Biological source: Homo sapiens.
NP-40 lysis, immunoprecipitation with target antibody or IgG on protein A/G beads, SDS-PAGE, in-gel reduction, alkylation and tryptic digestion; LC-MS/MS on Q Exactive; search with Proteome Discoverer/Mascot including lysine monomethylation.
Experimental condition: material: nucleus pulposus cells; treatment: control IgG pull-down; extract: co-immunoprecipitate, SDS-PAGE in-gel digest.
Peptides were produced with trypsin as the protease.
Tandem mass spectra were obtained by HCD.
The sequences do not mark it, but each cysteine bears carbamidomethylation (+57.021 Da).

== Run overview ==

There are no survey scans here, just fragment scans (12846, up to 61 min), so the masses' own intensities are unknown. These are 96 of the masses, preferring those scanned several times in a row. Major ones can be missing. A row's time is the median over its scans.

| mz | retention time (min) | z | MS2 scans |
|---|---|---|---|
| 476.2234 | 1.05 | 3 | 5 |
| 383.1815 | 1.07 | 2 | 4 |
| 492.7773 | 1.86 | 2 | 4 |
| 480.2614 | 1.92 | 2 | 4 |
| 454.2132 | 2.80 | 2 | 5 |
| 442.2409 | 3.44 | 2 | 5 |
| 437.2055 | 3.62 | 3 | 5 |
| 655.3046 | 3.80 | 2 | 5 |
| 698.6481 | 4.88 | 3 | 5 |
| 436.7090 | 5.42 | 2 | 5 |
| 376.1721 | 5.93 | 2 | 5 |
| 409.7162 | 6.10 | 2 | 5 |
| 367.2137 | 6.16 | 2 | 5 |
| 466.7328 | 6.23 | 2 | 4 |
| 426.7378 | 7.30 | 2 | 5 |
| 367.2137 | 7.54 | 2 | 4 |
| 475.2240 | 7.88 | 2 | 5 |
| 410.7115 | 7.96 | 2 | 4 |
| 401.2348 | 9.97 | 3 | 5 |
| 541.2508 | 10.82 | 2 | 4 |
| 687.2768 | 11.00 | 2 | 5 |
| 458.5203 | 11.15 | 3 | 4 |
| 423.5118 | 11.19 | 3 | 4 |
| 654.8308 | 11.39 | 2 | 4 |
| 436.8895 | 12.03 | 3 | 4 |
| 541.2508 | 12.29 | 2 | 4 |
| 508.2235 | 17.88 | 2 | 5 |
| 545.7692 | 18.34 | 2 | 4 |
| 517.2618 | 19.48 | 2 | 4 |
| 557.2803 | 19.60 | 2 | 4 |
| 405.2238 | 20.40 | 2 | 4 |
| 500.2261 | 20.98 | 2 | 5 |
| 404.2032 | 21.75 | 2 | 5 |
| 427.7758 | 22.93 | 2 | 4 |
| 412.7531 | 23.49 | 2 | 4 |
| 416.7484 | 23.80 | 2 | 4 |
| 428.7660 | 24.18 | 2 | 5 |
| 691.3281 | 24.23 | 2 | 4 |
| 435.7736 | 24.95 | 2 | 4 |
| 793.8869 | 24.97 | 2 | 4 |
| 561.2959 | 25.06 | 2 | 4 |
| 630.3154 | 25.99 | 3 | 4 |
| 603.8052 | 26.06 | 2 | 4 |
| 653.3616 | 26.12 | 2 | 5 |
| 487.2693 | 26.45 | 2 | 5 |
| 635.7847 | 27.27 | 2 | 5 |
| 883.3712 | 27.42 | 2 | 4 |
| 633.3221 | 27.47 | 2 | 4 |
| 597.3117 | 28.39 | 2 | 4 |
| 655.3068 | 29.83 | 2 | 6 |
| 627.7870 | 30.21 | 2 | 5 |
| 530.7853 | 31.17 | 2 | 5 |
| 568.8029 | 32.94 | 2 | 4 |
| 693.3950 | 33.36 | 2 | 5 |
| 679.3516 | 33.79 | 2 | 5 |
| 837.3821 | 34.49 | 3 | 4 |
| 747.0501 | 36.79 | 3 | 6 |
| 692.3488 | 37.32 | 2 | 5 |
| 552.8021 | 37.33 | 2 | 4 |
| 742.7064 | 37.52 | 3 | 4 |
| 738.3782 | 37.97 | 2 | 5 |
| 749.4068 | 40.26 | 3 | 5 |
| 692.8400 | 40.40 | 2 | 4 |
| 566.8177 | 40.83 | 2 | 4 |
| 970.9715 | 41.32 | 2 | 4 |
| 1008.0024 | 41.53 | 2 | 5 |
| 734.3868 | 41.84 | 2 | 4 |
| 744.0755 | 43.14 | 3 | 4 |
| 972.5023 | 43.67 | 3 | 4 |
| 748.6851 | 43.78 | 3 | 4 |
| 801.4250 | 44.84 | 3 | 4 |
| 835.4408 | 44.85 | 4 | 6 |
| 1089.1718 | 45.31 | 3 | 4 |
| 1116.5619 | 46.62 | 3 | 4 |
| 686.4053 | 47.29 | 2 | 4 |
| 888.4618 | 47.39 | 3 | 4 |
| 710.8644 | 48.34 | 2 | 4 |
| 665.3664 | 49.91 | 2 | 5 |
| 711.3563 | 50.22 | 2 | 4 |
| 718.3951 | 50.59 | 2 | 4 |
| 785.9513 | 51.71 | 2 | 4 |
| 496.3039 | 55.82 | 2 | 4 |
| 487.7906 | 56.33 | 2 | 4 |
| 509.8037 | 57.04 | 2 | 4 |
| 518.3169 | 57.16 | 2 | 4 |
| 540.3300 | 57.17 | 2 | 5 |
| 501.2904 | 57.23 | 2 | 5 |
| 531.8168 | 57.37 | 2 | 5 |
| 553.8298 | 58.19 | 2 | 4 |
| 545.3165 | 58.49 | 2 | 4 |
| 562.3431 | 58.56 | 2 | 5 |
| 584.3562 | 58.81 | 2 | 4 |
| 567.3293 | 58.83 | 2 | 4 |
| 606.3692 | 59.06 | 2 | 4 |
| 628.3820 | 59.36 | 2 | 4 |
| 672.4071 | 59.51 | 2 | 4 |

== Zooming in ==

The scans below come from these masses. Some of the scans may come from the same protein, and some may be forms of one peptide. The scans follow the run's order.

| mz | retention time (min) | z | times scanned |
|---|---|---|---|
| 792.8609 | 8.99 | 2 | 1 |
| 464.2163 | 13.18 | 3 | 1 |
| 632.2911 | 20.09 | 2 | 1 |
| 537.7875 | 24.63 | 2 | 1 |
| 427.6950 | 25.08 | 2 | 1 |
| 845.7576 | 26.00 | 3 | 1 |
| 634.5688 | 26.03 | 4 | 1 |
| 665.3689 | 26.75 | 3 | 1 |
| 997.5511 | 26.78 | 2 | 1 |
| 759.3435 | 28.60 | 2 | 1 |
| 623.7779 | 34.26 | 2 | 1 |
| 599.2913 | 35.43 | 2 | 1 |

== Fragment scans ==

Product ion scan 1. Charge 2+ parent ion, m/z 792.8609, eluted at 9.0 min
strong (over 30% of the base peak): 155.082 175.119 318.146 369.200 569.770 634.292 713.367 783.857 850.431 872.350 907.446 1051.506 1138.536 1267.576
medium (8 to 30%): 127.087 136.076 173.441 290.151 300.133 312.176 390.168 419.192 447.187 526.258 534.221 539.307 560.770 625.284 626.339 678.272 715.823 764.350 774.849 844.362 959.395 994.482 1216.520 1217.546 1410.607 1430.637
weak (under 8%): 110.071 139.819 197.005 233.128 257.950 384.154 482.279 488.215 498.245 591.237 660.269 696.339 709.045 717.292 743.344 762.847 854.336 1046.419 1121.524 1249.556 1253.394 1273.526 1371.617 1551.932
Assigned peaks:
- y1 +R, 175.12
- y2 +H, 312.18
- y3 +G, 369.20
- y4 +L, 482.28
- y5 +G, 539.31
- y6 +S, 626.34
- y7 +S, 713.37
- y8 +H, 850.43
- y9 +G, 907.45
- y10 +S, 994.48
- y11 +G, 1051.51
- y11++, 526.26
- y12 +S, 1138.54
- y12++, 569.77
- y13 +E, 1267.58
- y13++, 634.29
- y14 +Y, 1430.64
- y14++, 715.82
- y15++ +P, 764.35
- b2 +GP, 155.08
- b3 +Y, 318.15
- b4 +E, 447.19
- b5 +S, 534.22
- b6 +G, 591.24
- b7 +S, 678.27
- b9 +GH, 872.35
- b10 +S, 959.40
- b11 +S, 1046.42
- b13 +GL, 1216.52
- b14 +G, 1273.53
- b15 +H, 1410.61
- y7-NH3, 696.34
- y12-NH3, 1121.52
- y12-H2O++, 560.77
- y13-H2O, 1249.56
- y13-H2O++, 625.28
- b3-H2O, 300.13
- b7-H2O, 660.27
- b8-H2O, 717.29
- b9-H2O, 854.34
- a2, 127.09
- a3, 290.15
- a4, 419.19
- a9, 844.36
- prec-H2O++, 783.86
- int(PYE), 390.17
- immonium H, 110.07
- immonium Y, 136.08
Candidates, best first:
1. GPYESGSGHSSGLGHR [0.99]
Source protein: Hornerin (HRNR, Q86YZ3), a common contaminant

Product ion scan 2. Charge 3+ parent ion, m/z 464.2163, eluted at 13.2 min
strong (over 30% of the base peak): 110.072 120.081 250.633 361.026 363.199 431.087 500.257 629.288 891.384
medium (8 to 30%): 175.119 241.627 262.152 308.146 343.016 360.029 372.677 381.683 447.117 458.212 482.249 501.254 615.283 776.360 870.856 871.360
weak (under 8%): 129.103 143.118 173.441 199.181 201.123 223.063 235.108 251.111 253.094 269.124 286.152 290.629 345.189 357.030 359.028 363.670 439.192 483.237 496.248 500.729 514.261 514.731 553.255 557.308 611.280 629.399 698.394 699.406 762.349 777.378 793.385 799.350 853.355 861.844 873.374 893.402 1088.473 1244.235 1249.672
Assigned peaks:
- y1 +R, 175.12
- y2 +S, 262.15
- y3 +T, 363.20
- y4 +H, 500.26
- y4++, 250.63
- y5 +D, 615.28
- y5++, 308.15
- y6 +F, 762.35
- y6++, 381.68
- y7++ +D, 439.19
- y9++ +VE, 553.26
- b2 +ER, 286.15
- b4 +VE, 514.26
- b5 +D, 629.29
- b6 +F, 776.36
- b7 +D, 891.38
- b8++ +H, 514.73
- y3-H2O, 345.19
- y4-H2O, 482.25
- y4-NH3, 483.24
- y4-H2O++, 241.63
- y6-H2O++, 372.68
- y9-NH3, 1088.47
- b2-NH3, 269.12
- b4-H2O, 496.25
- b5-H2O, 611.28
- b7-H2O, 873.37
- prec-H2O+++, 458.21
- int(DH), 253.09
- immonium H, 110.07
- immonium F, 120.08
Candidates, best first:
1. ERVEDFDHTSR [0.99]
Source protein: OTU domain-containing protein 4 (OTUD4, Q01804)

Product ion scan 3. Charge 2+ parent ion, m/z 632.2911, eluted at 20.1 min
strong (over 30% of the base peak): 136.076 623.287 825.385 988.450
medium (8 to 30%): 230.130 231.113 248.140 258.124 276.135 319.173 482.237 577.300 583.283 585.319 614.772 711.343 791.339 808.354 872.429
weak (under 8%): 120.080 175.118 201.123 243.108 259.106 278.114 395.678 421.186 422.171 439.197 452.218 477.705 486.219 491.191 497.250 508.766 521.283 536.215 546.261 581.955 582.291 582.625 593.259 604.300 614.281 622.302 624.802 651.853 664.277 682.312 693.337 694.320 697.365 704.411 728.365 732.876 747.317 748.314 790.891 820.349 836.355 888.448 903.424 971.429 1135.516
Assigned peaks:
- y1 +R, 175.12
- y3 +GS, 319.17
- y4 +Y, 482.24
- y5 +T, 583.28
- y6 +Q, 711.34
- y7 +N, 825.39
- y8 +Y, 988.45
- y9 +F, 1135.52
- b2 +QF, 276.14
- b3 +Y, 439.20
- y6-H2O, 693.34
- y6-NH3, 694.32
- y7-NH3, 808.35
- y8-NH3, 971.43
- y8-NH3++, 486.22
- b2-H2O, 258.12
- b2-NH3, 259.11
- b3-H2O, 421.19
- b3-NH3, 422.17
- b4-NH3, 536.22
- b5-NH3, 664.28
- a2, 248.14
- prec-H2O++, 623.29
- int(NQ), 243.11
- int(YN), 278.11
- immonium F, 120.08
- immonium Y, 136.08
Candidates, best first:
1. QFYNQTYGSR [0.99]
Source protein: OTU domain-containing protein 4 (OTUD4, Q01804)

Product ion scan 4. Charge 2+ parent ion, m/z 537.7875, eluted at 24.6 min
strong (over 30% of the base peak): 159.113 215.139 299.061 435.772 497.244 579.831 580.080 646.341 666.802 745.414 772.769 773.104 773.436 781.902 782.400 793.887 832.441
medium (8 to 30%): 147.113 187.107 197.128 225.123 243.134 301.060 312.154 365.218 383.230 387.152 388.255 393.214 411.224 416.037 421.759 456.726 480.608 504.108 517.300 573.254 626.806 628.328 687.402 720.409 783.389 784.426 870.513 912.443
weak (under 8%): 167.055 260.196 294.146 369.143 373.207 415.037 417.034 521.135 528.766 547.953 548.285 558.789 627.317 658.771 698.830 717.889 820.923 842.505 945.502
Assigned peaks:
- y1 +K, 147.11
- y2 +I, 260.20
- y3 +Q, 388.26
- y4 +E, 517.30
- y5 +E, 646.34
- y6 +V, 745.41
- y6++, 373.21
- y7 +S, 832.44
- b2 +EL, 243.13
- y5-H2O, 628.33
- b2-H2O, 225.12
- b3-H2O, 312.15
- b4-H2O, 411.22
- a2, 215.14
- int(EEQ-H2O), 369.14
- int(EEQ), 387.15
Candidates, best first:
1. ELSVEEQIK [0.99]
Source protein: LIM domain and actin-binding protein 1 (LIMA1, Q9UHB6)

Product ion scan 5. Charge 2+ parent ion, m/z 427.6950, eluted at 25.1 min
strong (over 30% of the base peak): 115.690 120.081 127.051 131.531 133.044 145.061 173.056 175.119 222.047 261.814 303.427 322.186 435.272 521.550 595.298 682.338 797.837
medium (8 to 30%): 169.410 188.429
Assigned peaks:
- y1 +R, 175.12
- y2 +F, 322.19
- y3 +L, 435.27
- y4 +C, 595.30
- y5 +S, 682.34
- b2 +DG, 173.06
- a2, 145.06
- immonium F, 120.08
- immonium C(cam), 133.04
Candidates, best first:
1. DGSCLFR [0.99]
Source protein: OTU domain-containing protein 4 (OTUD4, Q01804)

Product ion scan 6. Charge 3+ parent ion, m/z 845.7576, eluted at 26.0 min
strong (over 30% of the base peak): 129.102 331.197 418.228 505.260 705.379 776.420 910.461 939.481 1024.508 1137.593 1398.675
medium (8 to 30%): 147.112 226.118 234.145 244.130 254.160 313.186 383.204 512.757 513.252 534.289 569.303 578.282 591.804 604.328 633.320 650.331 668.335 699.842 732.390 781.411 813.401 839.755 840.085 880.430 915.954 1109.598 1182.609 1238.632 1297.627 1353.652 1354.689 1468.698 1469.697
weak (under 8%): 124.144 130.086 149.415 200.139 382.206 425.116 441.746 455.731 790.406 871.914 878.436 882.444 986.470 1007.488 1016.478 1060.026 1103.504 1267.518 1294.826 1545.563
Assigned peaks:
- y1 +K, 147.11
- y2 +S, 234.15
- y3 +P, 331.20
- y4 +S, 418.23
- y5 +S, 505.26
- y6 +V, 604.33
- y7 +T, 705.38
- y8 +A, 776.42
- y9 +Y, 939.48
- y10++ +K, 534.29
- y11 +D, 1182.61
- y11++, 591.80
- y12 +D, 1297.63
- y13 +T, 1398.68
- y13++, 699.84
- y15++ +NI, 813.40
- b2 +RP, 254.16
- b3 +E, 383.20
- b6 +PST, 668.34
- b7 +L, 781.41
- b8 +E, 910.46
- b8++, 455.73
- b9 +N, 1024.51
- b9++, 512.76
- b10 +I, 1137.59
- b10++, 569.30
- b11 +T, 1238.63
- b12 +D, 1353.65
- b13 +D, 1468.70
- b15++ +KY, 880.43
- b16++ +A, 915.95
- y1-H2O, 129.10
- y1-NH3, 130.09
- y3-H2O, 313.19
- y5-H2O++, 244.13
- b6-H2O, 650.33
- b7-H2O++, 382.21
- b9-NH3, 1007.49
- b15-NH3++, 871.91
- a10, 1109.60
- prec-H2O+++, 839.76
- prec-NH3+++, 840.09
- b13 isotope, 1469.70
Candidates, best first:
1. RPEPSTLENITDDKYATVSSPSK [0.99]
Source protein: OTU domain-containing protein 4 (OTUD4, Q01804)

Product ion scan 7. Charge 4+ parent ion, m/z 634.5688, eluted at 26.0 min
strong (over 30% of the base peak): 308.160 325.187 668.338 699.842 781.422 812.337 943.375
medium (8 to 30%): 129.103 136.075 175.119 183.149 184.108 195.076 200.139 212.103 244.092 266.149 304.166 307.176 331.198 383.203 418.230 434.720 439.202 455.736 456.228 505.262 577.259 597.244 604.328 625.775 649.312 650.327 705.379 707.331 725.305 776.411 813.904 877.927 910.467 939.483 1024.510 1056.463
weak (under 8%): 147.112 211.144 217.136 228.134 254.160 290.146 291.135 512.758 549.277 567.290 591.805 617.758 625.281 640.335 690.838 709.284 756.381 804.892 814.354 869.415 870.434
Same neutral mass as scan 6, at another charge and at about the same time. Recurring here: scan 6's y4, y5, y6, y7, y8, y9, y11++ and y13++.
Assigned peaks:
- y1 +K, 147.11
- y3 +PS, 331.20
- y4 +S, 418.23
- y5 +S, 505.26
- y6 +V, 604.33
- y7 +T, 705.38
- y8 +A, 776.41
- y9 +Y, 939.48
- y11++ +DK, 591.81
- y12++ +D, 649.31
- y13++ +T, 699.84
- y14++ +I, 756.38
- y16++ +EN, 877.93
- b2 +RP, 254.16
- b3 +E, 383.20
- b5 +PS, 567.29
- b6 +T, 668.34
- b7 +L, 781.42
- b8 +E, 910.47
- b8++, 455.74
- b9 +N, 1024.51
- b9++, 512.76
- y1-H2O, 129.10
- y13-H2O++, 690.84
- y15-NH3++, 804.89
- y16-NH3++, 869.42
- b5-H2O, 549.28
- b6-H2O, 650.33
- int(NI-CO), 200.14
- int(NI), 228.13
- int(EN), 244.09
- immonium Y, 136.08
Candidates, best first:
1. RPEPSTLENITDDKYATVSSPSK [0.99]
Source protein: OTU domain-containing protein 4 (OTUD4, Q01804)
Probable co-eluting peptide: NPIMSQCFDR (2+, m/z 634.28): y1 175.12, b2 212.10, y2 290.15, b3 325.19, b4 456.23, y4 597.24, y5 725.31, y6 812.34, y7 943.38, y8 1056.46

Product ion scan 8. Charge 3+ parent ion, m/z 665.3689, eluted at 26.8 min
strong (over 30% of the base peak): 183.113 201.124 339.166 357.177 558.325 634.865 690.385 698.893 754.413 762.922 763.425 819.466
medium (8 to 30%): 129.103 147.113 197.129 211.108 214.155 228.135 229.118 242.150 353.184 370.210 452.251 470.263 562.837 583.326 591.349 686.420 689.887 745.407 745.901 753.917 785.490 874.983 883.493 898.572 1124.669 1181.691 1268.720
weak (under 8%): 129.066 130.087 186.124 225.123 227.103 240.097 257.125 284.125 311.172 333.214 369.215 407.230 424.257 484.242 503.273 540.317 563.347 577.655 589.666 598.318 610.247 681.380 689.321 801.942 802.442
Assigned peaks:
- y1 +K, 147.11
- y3 +SV, 333.21
- y6 +PGA, 558.33
- y7 +K, 686.42
- y8 +V, 785.49
- y9 +L, 898.57
- y11 +PE, 1124.67
- y11++, 562.84
- y12 +G, 1181.69
- y12++, 591.35
- y13 +S, 1268.72
- y13++, 634.87
- y14++ +Q, 698.89
- y15++ +Q, 762.92
- y16++ +L, 819.47
- y17++ +Q, 883.49
- b2 +EV, 229.12
- b3 +Q, 357.18
- b4 +L, 470.26
- b5 +Q, 598.32
- y1-H2O, 129.10
- y1-NH3, 130.09
- y6-H2O, 540.32
- y14-H2O++, 689.89
- y14-NH3++, 690.39
- y15-H2O++, 753.92
- y15-NH3++, 754.41
- y17-NH3++, 874.98
- b2-H2O, 211.11
- b3-H2O, 339.17
- b4-H2O, 452.25
- a2, 201.12
- int(GA), 129.07
- int(QL-CO), 214.16
- int(PE), 227.10
- int(VQ), 228.14
- int(QL), 242.15
- int(QQ), 257.13
- int(GPE), 284.13
- int(QLQ), 370.21
- y15++ isotope, 763.43
Candidates, best first:
1. EVQLQQSGPELVKPGASVK [0.99]

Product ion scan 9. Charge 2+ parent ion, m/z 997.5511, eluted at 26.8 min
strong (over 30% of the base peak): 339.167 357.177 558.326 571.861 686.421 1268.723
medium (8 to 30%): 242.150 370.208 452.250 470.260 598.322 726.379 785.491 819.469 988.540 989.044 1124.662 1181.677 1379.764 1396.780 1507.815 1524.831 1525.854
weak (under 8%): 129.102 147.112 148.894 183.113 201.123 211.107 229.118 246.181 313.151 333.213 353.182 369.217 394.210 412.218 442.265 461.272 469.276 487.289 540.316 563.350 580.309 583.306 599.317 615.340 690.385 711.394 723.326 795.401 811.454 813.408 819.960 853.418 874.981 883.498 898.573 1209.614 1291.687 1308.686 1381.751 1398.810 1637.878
The same neutral mass as scan 8, at another charge and at about the same time. The peaks in common include scan 8's y7, y8, y9, y11, y12, y13, y16++ and y17++.
Assigned peaks:
- y1 +K, 147.11
- y2 +V, 246.18
- y3 +S, 333.21
- y5 +GA, 461.27
- y6 +P, 558.33
- y7 +K, 686.42
- y8 +V, 785.49
- y9 +L, 898.57
- y11 +PE, 1124.66
- y12 +G, 1181.68
- y13 +S, 1268.72
- y14 +Q, 1396.78
- y15 +Q, 1524.83
- y16++ +L, 819.47
- y17++ +Q, 883.50
- b2 +EV, 229.12
- b3 +Q, 357.18
- b4 +L, 470.26
- b5 +Q, 598.32
- b6 +Q, 726.38
- b7 +S, 813.41
- b11, 1209.61
- b12 +V, 1308.69
- y1-H2O, 129.10
- y6-H2O, 540.32
- y14-NH3, 1379.76
- y14-NH3++, 690.39
- y15-NH3, 1507.82
- y17-NH3++, 874.98
- b2-H2O, 211.11
- b3-H2O, 339.17
- b4-H2O, 452.25
- b5-H2O, 580.31
- b7-H2O, 795.40
- a2, 201.12
- a4, 442.27
- prec-H2O++, 988.54
- prec-NH3++, 989.04
- int(QL), 242.15
- int(PGAS), 313.15
- int(QLQ), 370.21
- int(PGASV), 412.22
- int(VQLQ), 469.28
Candidates, best first:
1. EVQLQQSGPELVKPGASVK [0.99]

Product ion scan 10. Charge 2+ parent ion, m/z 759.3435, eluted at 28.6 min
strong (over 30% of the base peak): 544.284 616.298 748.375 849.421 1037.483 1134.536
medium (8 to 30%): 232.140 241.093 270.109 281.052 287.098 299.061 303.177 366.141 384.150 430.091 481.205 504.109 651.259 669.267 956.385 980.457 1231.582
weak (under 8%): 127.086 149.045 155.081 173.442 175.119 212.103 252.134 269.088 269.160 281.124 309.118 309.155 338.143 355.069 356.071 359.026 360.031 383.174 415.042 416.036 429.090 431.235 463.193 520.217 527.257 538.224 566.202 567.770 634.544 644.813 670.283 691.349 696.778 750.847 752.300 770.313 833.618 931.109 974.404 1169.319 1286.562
Assigned peaks:
- y1 +R, 175.12
- y2 +G, 232.14
- y3 +A, 303.18
- y5 +GA, 431.24
- y6 +P[Oxidation], 544.28
- y7 +F, 691.35
- y8 +G, 748.38
- y9 +T, 849.42
- y10 +M, 980.46
- y11 +G, 1037.48
- y12 +P, 1134.54
- y12++, 567.77
- y13 +P, 1231.58
- y13++, 616.30
- y14++ +G, 644.81
- b4, 287.10
- b5 +P, 384.15
- b6 +P, 481.21
- b7 +G, 538.22
- b8 +M, 669.27
- b9 +T, 770.31
- b11 +GF, 974.40
- y6-NH3, 527.26
- b4-H2O, 269.09
- b5-H2O, 366.14
- b6-H2O, 463.19
- b7-H2O, 520.22
- b8-H2O, 651.26
- b9-H2O, 752.30
- b11-H2O, 956.39
- int(GP-CO), 127.09
- int(GP), 155.08
- int(GGP), 212.10
- int(GPP), 252.13
- int(GGPP), 309.16
- int(PPGM), 383.17
Candidates, best first:
1. GDGGPPGMTGFP[Oxidation]GAAGR [0.99]
Source protein: Collagen alpha-2(I) chain (COL1A2, P08123)

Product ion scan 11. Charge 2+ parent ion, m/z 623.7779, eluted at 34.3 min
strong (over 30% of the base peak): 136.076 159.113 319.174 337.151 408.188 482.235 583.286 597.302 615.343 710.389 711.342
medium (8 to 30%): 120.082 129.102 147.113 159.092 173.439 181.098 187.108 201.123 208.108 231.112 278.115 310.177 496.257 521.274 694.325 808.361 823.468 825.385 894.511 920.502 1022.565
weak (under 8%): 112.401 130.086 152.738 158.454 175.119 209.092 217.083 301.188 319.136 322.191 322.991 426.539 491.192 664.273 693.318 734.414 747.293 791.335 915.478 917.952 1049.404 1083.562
Against scan 3, this peptide measures about 17.03 Da lighter. Shared peaks include that scan's y1, y3, y4, y5, y6 and y7.
Assigned peaks:
- y1 +R, 175.12
- y3 +GS, 319.17
- y4 +Y, 482.24
- y5 +T, 583.29
- y6 +Q, 711.34
- y7 +N, 825.39
- b5, 664.27
- y7-NH3, 808.36
- a2, 231.11
- immonium F, 120.08
- immonium Y, 136.08
Candidates, best first:
1. [Gln->pyro-Glu]-QFYNQTYGSR [0.99]
Source protein: OTU domain-containing protein 4 (OTUD4, Q01804)
Probable co-eluting peptide: QPQAIITWYK (2+, m/z 624.34): y1 147.11, y2 310.18, y3 496.26, y4 597.30, y5 710.39, y6 823.47, y7 894.51, y8 1022.57

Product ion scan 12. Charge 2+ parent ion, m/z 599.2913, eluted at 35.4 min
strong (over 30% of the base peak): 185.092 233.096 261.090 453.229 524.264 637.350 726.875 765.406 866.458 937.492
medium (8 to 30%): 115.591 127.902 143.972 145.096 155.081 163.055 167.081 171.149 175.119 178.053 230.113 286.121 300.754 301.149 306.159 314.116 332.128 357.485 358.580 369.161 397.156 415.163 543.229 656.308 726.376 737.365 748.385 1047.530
Assigned peaks:
- y1 +R, 175.12
- y2 +M, 306.16
- y3 +F, 453.23
- y4 +A, 524.26
- y5 +L, 637.35
- y6 +Q, 765.41
- y7 +T, 866.46
- y8 +A, 937.49
- b2 +EM, 261.09
- b3 +A, 332.13
- y6-NH3, 748.39
- b3-H2O, 314.12
- b4-H2O, 415.16
- b6-H2O, 656.31
- a2, 233.10
- int(TQ), 230.11
- int(ATQ), 301.15
Candidates, best first:
1. EMATQLAFMR [0.99]
Source protein: Collagen alpha-2(I) chain (COL1A2, P08123)

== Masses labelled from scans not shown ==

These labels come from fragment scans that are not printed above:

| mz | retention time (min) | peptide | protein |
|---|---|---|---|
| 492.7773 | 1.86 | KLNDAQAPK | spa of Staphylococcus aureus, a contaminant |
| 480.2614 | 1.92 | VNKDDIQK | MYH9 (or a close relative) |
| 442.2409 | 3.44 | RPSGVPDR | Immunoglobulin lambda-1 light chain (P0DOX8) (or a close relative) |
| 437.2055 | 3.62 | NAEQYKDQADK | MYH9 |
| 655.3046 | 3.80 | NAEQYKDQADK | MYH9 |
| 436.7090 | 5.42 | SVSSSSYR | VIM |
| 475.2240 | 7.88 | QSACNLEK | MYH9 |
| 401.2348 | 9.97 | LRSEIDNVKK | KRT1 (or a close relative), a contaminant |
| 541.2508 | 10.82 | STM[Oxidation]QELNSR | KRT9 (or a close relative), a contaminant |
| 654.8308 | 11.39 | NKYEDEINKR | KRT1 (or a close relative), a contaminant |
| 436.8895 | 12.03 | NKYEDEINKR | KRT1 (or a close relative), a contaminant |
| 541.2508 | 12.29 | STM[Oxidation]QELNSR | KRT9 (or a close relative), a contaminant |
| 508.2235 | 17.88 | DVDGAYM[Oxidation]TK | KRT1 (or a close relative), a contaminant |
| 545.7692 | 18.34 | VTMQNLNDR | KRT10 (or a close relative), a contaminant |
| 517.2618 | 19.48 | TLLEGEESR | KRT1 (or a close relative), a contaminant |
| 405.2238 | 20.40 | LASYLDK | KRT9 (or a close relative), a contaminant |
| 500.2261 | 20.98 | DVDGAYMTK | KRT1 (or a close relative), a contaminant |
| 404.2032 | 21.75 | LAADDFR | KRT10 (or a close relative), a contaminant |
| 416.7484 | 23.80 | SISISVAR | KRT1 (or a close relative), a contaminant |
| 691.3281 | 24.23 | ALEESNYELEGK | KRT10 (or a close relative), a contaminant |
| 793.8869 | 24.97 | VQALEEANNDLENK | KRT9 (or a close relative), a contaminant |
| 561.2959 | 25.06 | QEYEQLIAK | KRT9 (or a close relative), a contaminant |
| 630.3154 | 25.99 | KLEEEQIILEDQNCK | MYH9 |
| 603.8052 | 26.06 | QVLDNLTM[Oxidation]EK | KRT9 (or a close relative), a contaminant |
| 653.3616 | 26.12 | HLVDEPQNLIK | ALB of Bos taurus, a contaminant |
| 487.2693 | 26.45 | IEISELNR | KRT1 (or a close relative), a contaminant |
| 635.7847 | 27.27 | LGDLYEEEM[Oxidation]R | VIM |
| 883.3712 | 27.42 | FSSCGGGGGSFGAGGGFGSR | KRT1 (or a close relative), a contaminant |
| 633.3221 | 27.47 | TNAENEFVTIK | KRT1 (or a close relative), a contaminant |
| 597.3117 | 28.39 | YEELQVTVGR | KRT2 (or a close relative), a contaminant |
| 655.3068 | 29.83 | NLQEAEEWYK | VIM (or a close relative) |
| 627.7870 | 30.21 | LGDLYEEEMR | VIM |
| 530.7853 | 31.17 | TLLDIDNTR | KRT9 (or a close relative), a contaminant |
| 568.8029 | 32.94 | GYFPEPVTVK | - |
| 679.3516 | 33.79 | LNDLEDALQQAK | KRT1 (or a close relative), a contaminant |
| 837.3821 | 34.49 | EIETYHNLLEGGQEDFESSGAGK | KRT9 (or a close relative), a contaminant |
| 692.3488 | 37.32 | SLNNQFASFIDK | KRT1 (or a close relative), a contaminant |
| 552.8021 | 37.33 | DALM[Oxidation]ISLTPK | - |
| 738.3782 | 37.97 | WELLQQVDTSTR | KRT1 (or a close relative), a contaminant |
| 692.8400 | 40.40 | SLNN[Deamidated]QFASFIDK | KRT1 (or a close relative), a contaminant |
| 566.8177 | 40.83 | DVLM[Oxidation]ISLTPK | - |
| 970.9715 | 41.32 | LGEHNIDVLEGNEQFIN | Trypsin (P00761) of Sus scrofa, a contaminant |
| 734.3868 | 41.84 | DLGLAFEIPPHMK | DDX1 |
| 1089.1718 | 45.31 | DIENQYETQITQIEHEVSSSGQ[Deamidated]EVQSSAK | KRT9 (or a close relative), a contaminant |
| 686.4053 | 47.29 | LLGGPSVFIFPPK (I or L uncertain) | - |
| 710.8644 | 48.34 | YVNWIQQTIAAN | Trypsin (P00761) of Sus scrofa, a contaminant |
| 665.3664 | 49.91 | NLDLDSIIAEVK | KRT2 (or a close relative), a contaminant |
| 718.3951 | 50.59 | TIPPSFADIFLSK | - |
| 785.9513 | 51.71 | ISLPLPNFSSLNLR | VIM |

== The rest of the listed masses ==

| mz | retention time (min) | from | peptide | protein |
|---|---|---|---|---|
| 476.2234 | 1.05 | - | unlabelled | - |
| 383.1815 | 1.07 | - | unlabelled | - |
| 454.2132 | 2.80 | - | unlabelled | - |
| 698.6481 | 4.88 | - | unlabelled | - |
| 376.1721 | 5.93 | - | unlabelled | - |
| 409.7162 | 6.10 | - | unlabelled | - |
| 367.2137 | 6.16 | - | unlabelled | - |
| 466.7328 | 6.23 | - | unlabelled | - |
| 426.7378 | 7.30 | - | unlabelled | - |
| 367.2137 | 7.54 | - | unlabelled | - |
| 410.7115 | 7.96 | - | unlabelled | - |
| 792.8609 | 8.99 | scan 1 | GPYESGSGHSSGLGHR | HRNR, a contaminant |
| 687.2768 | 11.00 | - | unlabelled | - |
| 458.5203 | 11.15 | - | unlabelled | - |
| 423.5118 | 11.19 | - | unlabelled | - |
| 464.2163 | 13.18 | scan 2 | ERVEDFDHTSR | OTUD4 |
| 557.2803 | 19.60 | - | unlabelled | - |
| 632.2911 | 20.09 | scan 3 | QFYNQTYGSR | OTUD4 |
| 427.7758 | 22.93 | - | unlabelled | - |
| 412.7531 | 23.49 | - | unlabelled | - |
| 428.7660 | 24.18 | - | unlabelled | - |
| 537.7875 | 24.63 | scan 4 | ELSVEEQIK | LIMA1 |
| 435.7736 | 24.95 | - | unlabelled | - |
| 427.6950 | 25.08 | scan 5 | DGSCLFR | OTUD4 |
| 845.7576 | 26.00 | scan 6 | RPEPSTLENITDDKYATVSSPSK | OTUD4 |
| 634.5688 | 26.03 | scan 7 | RPEPSTLENITDDKYATVSSPSK | OTUD4 |
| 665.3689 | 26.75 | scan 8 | EVQLQQSGPELVKPGASVK | - |
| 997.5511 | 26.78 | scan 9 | EVQLQQSGPELVKPGASVK | - |
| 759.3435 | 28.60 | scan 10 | GDGGPPGMTGFP[Oxidation]GAAGR | COL1A2 |
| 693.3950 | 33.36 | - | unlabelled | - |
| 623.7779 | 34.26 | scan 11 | [Gln->pyro-Glu]-QFYNQTYGSR | OTUD4 |
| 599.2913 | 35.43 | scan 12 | EMATQLAFMR | COL1A2 |
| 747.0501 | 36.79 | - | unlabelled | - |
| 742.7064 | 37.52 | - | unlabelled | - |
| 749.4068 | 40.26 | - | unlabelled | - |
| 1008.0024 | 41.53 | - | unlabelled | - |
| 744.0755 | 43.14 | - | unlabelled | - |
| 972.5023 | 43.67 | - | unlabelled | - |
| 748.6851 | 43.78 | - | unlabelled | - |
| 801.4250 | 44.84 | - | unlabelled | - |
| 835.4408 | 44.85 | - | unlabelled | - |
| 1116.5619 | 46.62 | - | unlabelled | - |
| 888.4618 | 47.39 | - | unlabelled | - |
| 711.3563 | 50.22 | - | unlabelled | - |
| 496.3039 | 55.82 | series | probably an ethoxylated polymer, one of a series 44.026 Da apart in neutral mass | - |
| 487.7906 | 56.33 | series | probably an ethoxylated polymer, one of a series 44.026 Da apart in neutral mass | - |
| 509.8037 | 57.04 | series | probably an ethoxylated polymer, one of a series 44.026 Da apart in neutral mass | - |
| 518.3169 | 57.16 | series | probably an ethoxylated polymer, one of a series 44.026 Da apart in neutral mass | - |
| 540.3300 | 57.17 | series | probably an ethoxylated polymer, one of a series 44.026 Da apart in neutral mass | - |
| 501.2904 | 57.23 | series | probably an ethoxylated polymer, one of a series 44.026 Da apart in neutral mass | - |
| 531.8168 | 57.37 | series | probably an ethoxylated polymer, one of a series 44.026 Da apart in neutral mass | - |
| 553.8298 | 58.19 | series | probably an ethoxylated polymer, one of a series 44.026 Da apart in neutral mass | - |
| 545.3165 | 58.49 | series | probably an ethoxylated polymer, one of a series 44.026 Da apart in neutral mass | - |
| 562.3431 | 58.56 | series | probably an ethoxylated polymer, one of a series 44.026 Da apart in neutral mass | - |
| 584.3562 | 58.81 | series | probably an ethoxylated polymer, one of a series 44.026 Da apart in neutral mass | - |
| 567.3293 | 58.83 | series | probably an ethoxylated polymer, one of a series 44.026 Da apart in neutral mass | - |
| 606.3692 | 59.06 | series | probably an ethoxylated polymer, one of a series 44.026 Da apart in neutral mass | - |
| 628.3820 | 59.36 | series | probably an ethoxylated polymer, one of a series 44.026 Da apart in neutral mass | - |
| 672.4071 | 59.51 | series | probably an ethoxylated polymer, one of a series 44.026 Da apart in neutral mass | - |

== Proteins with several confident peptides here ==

- Scans 2, 3, 5, 6, 7 and 11: 4 peptides of OTU domain-containing protein 4 (OTUD4, Q01804). These scans cover residues 42-48, 425-435, 527-549 and 1041-1050 of its 1114 residues.
- Scans 10 and 12: 2 peptides of Collagen alpha-2(I) chain (COL1A2, P08123). These scans cover residues 778-794 and 1249-1258 of its 1366 residues.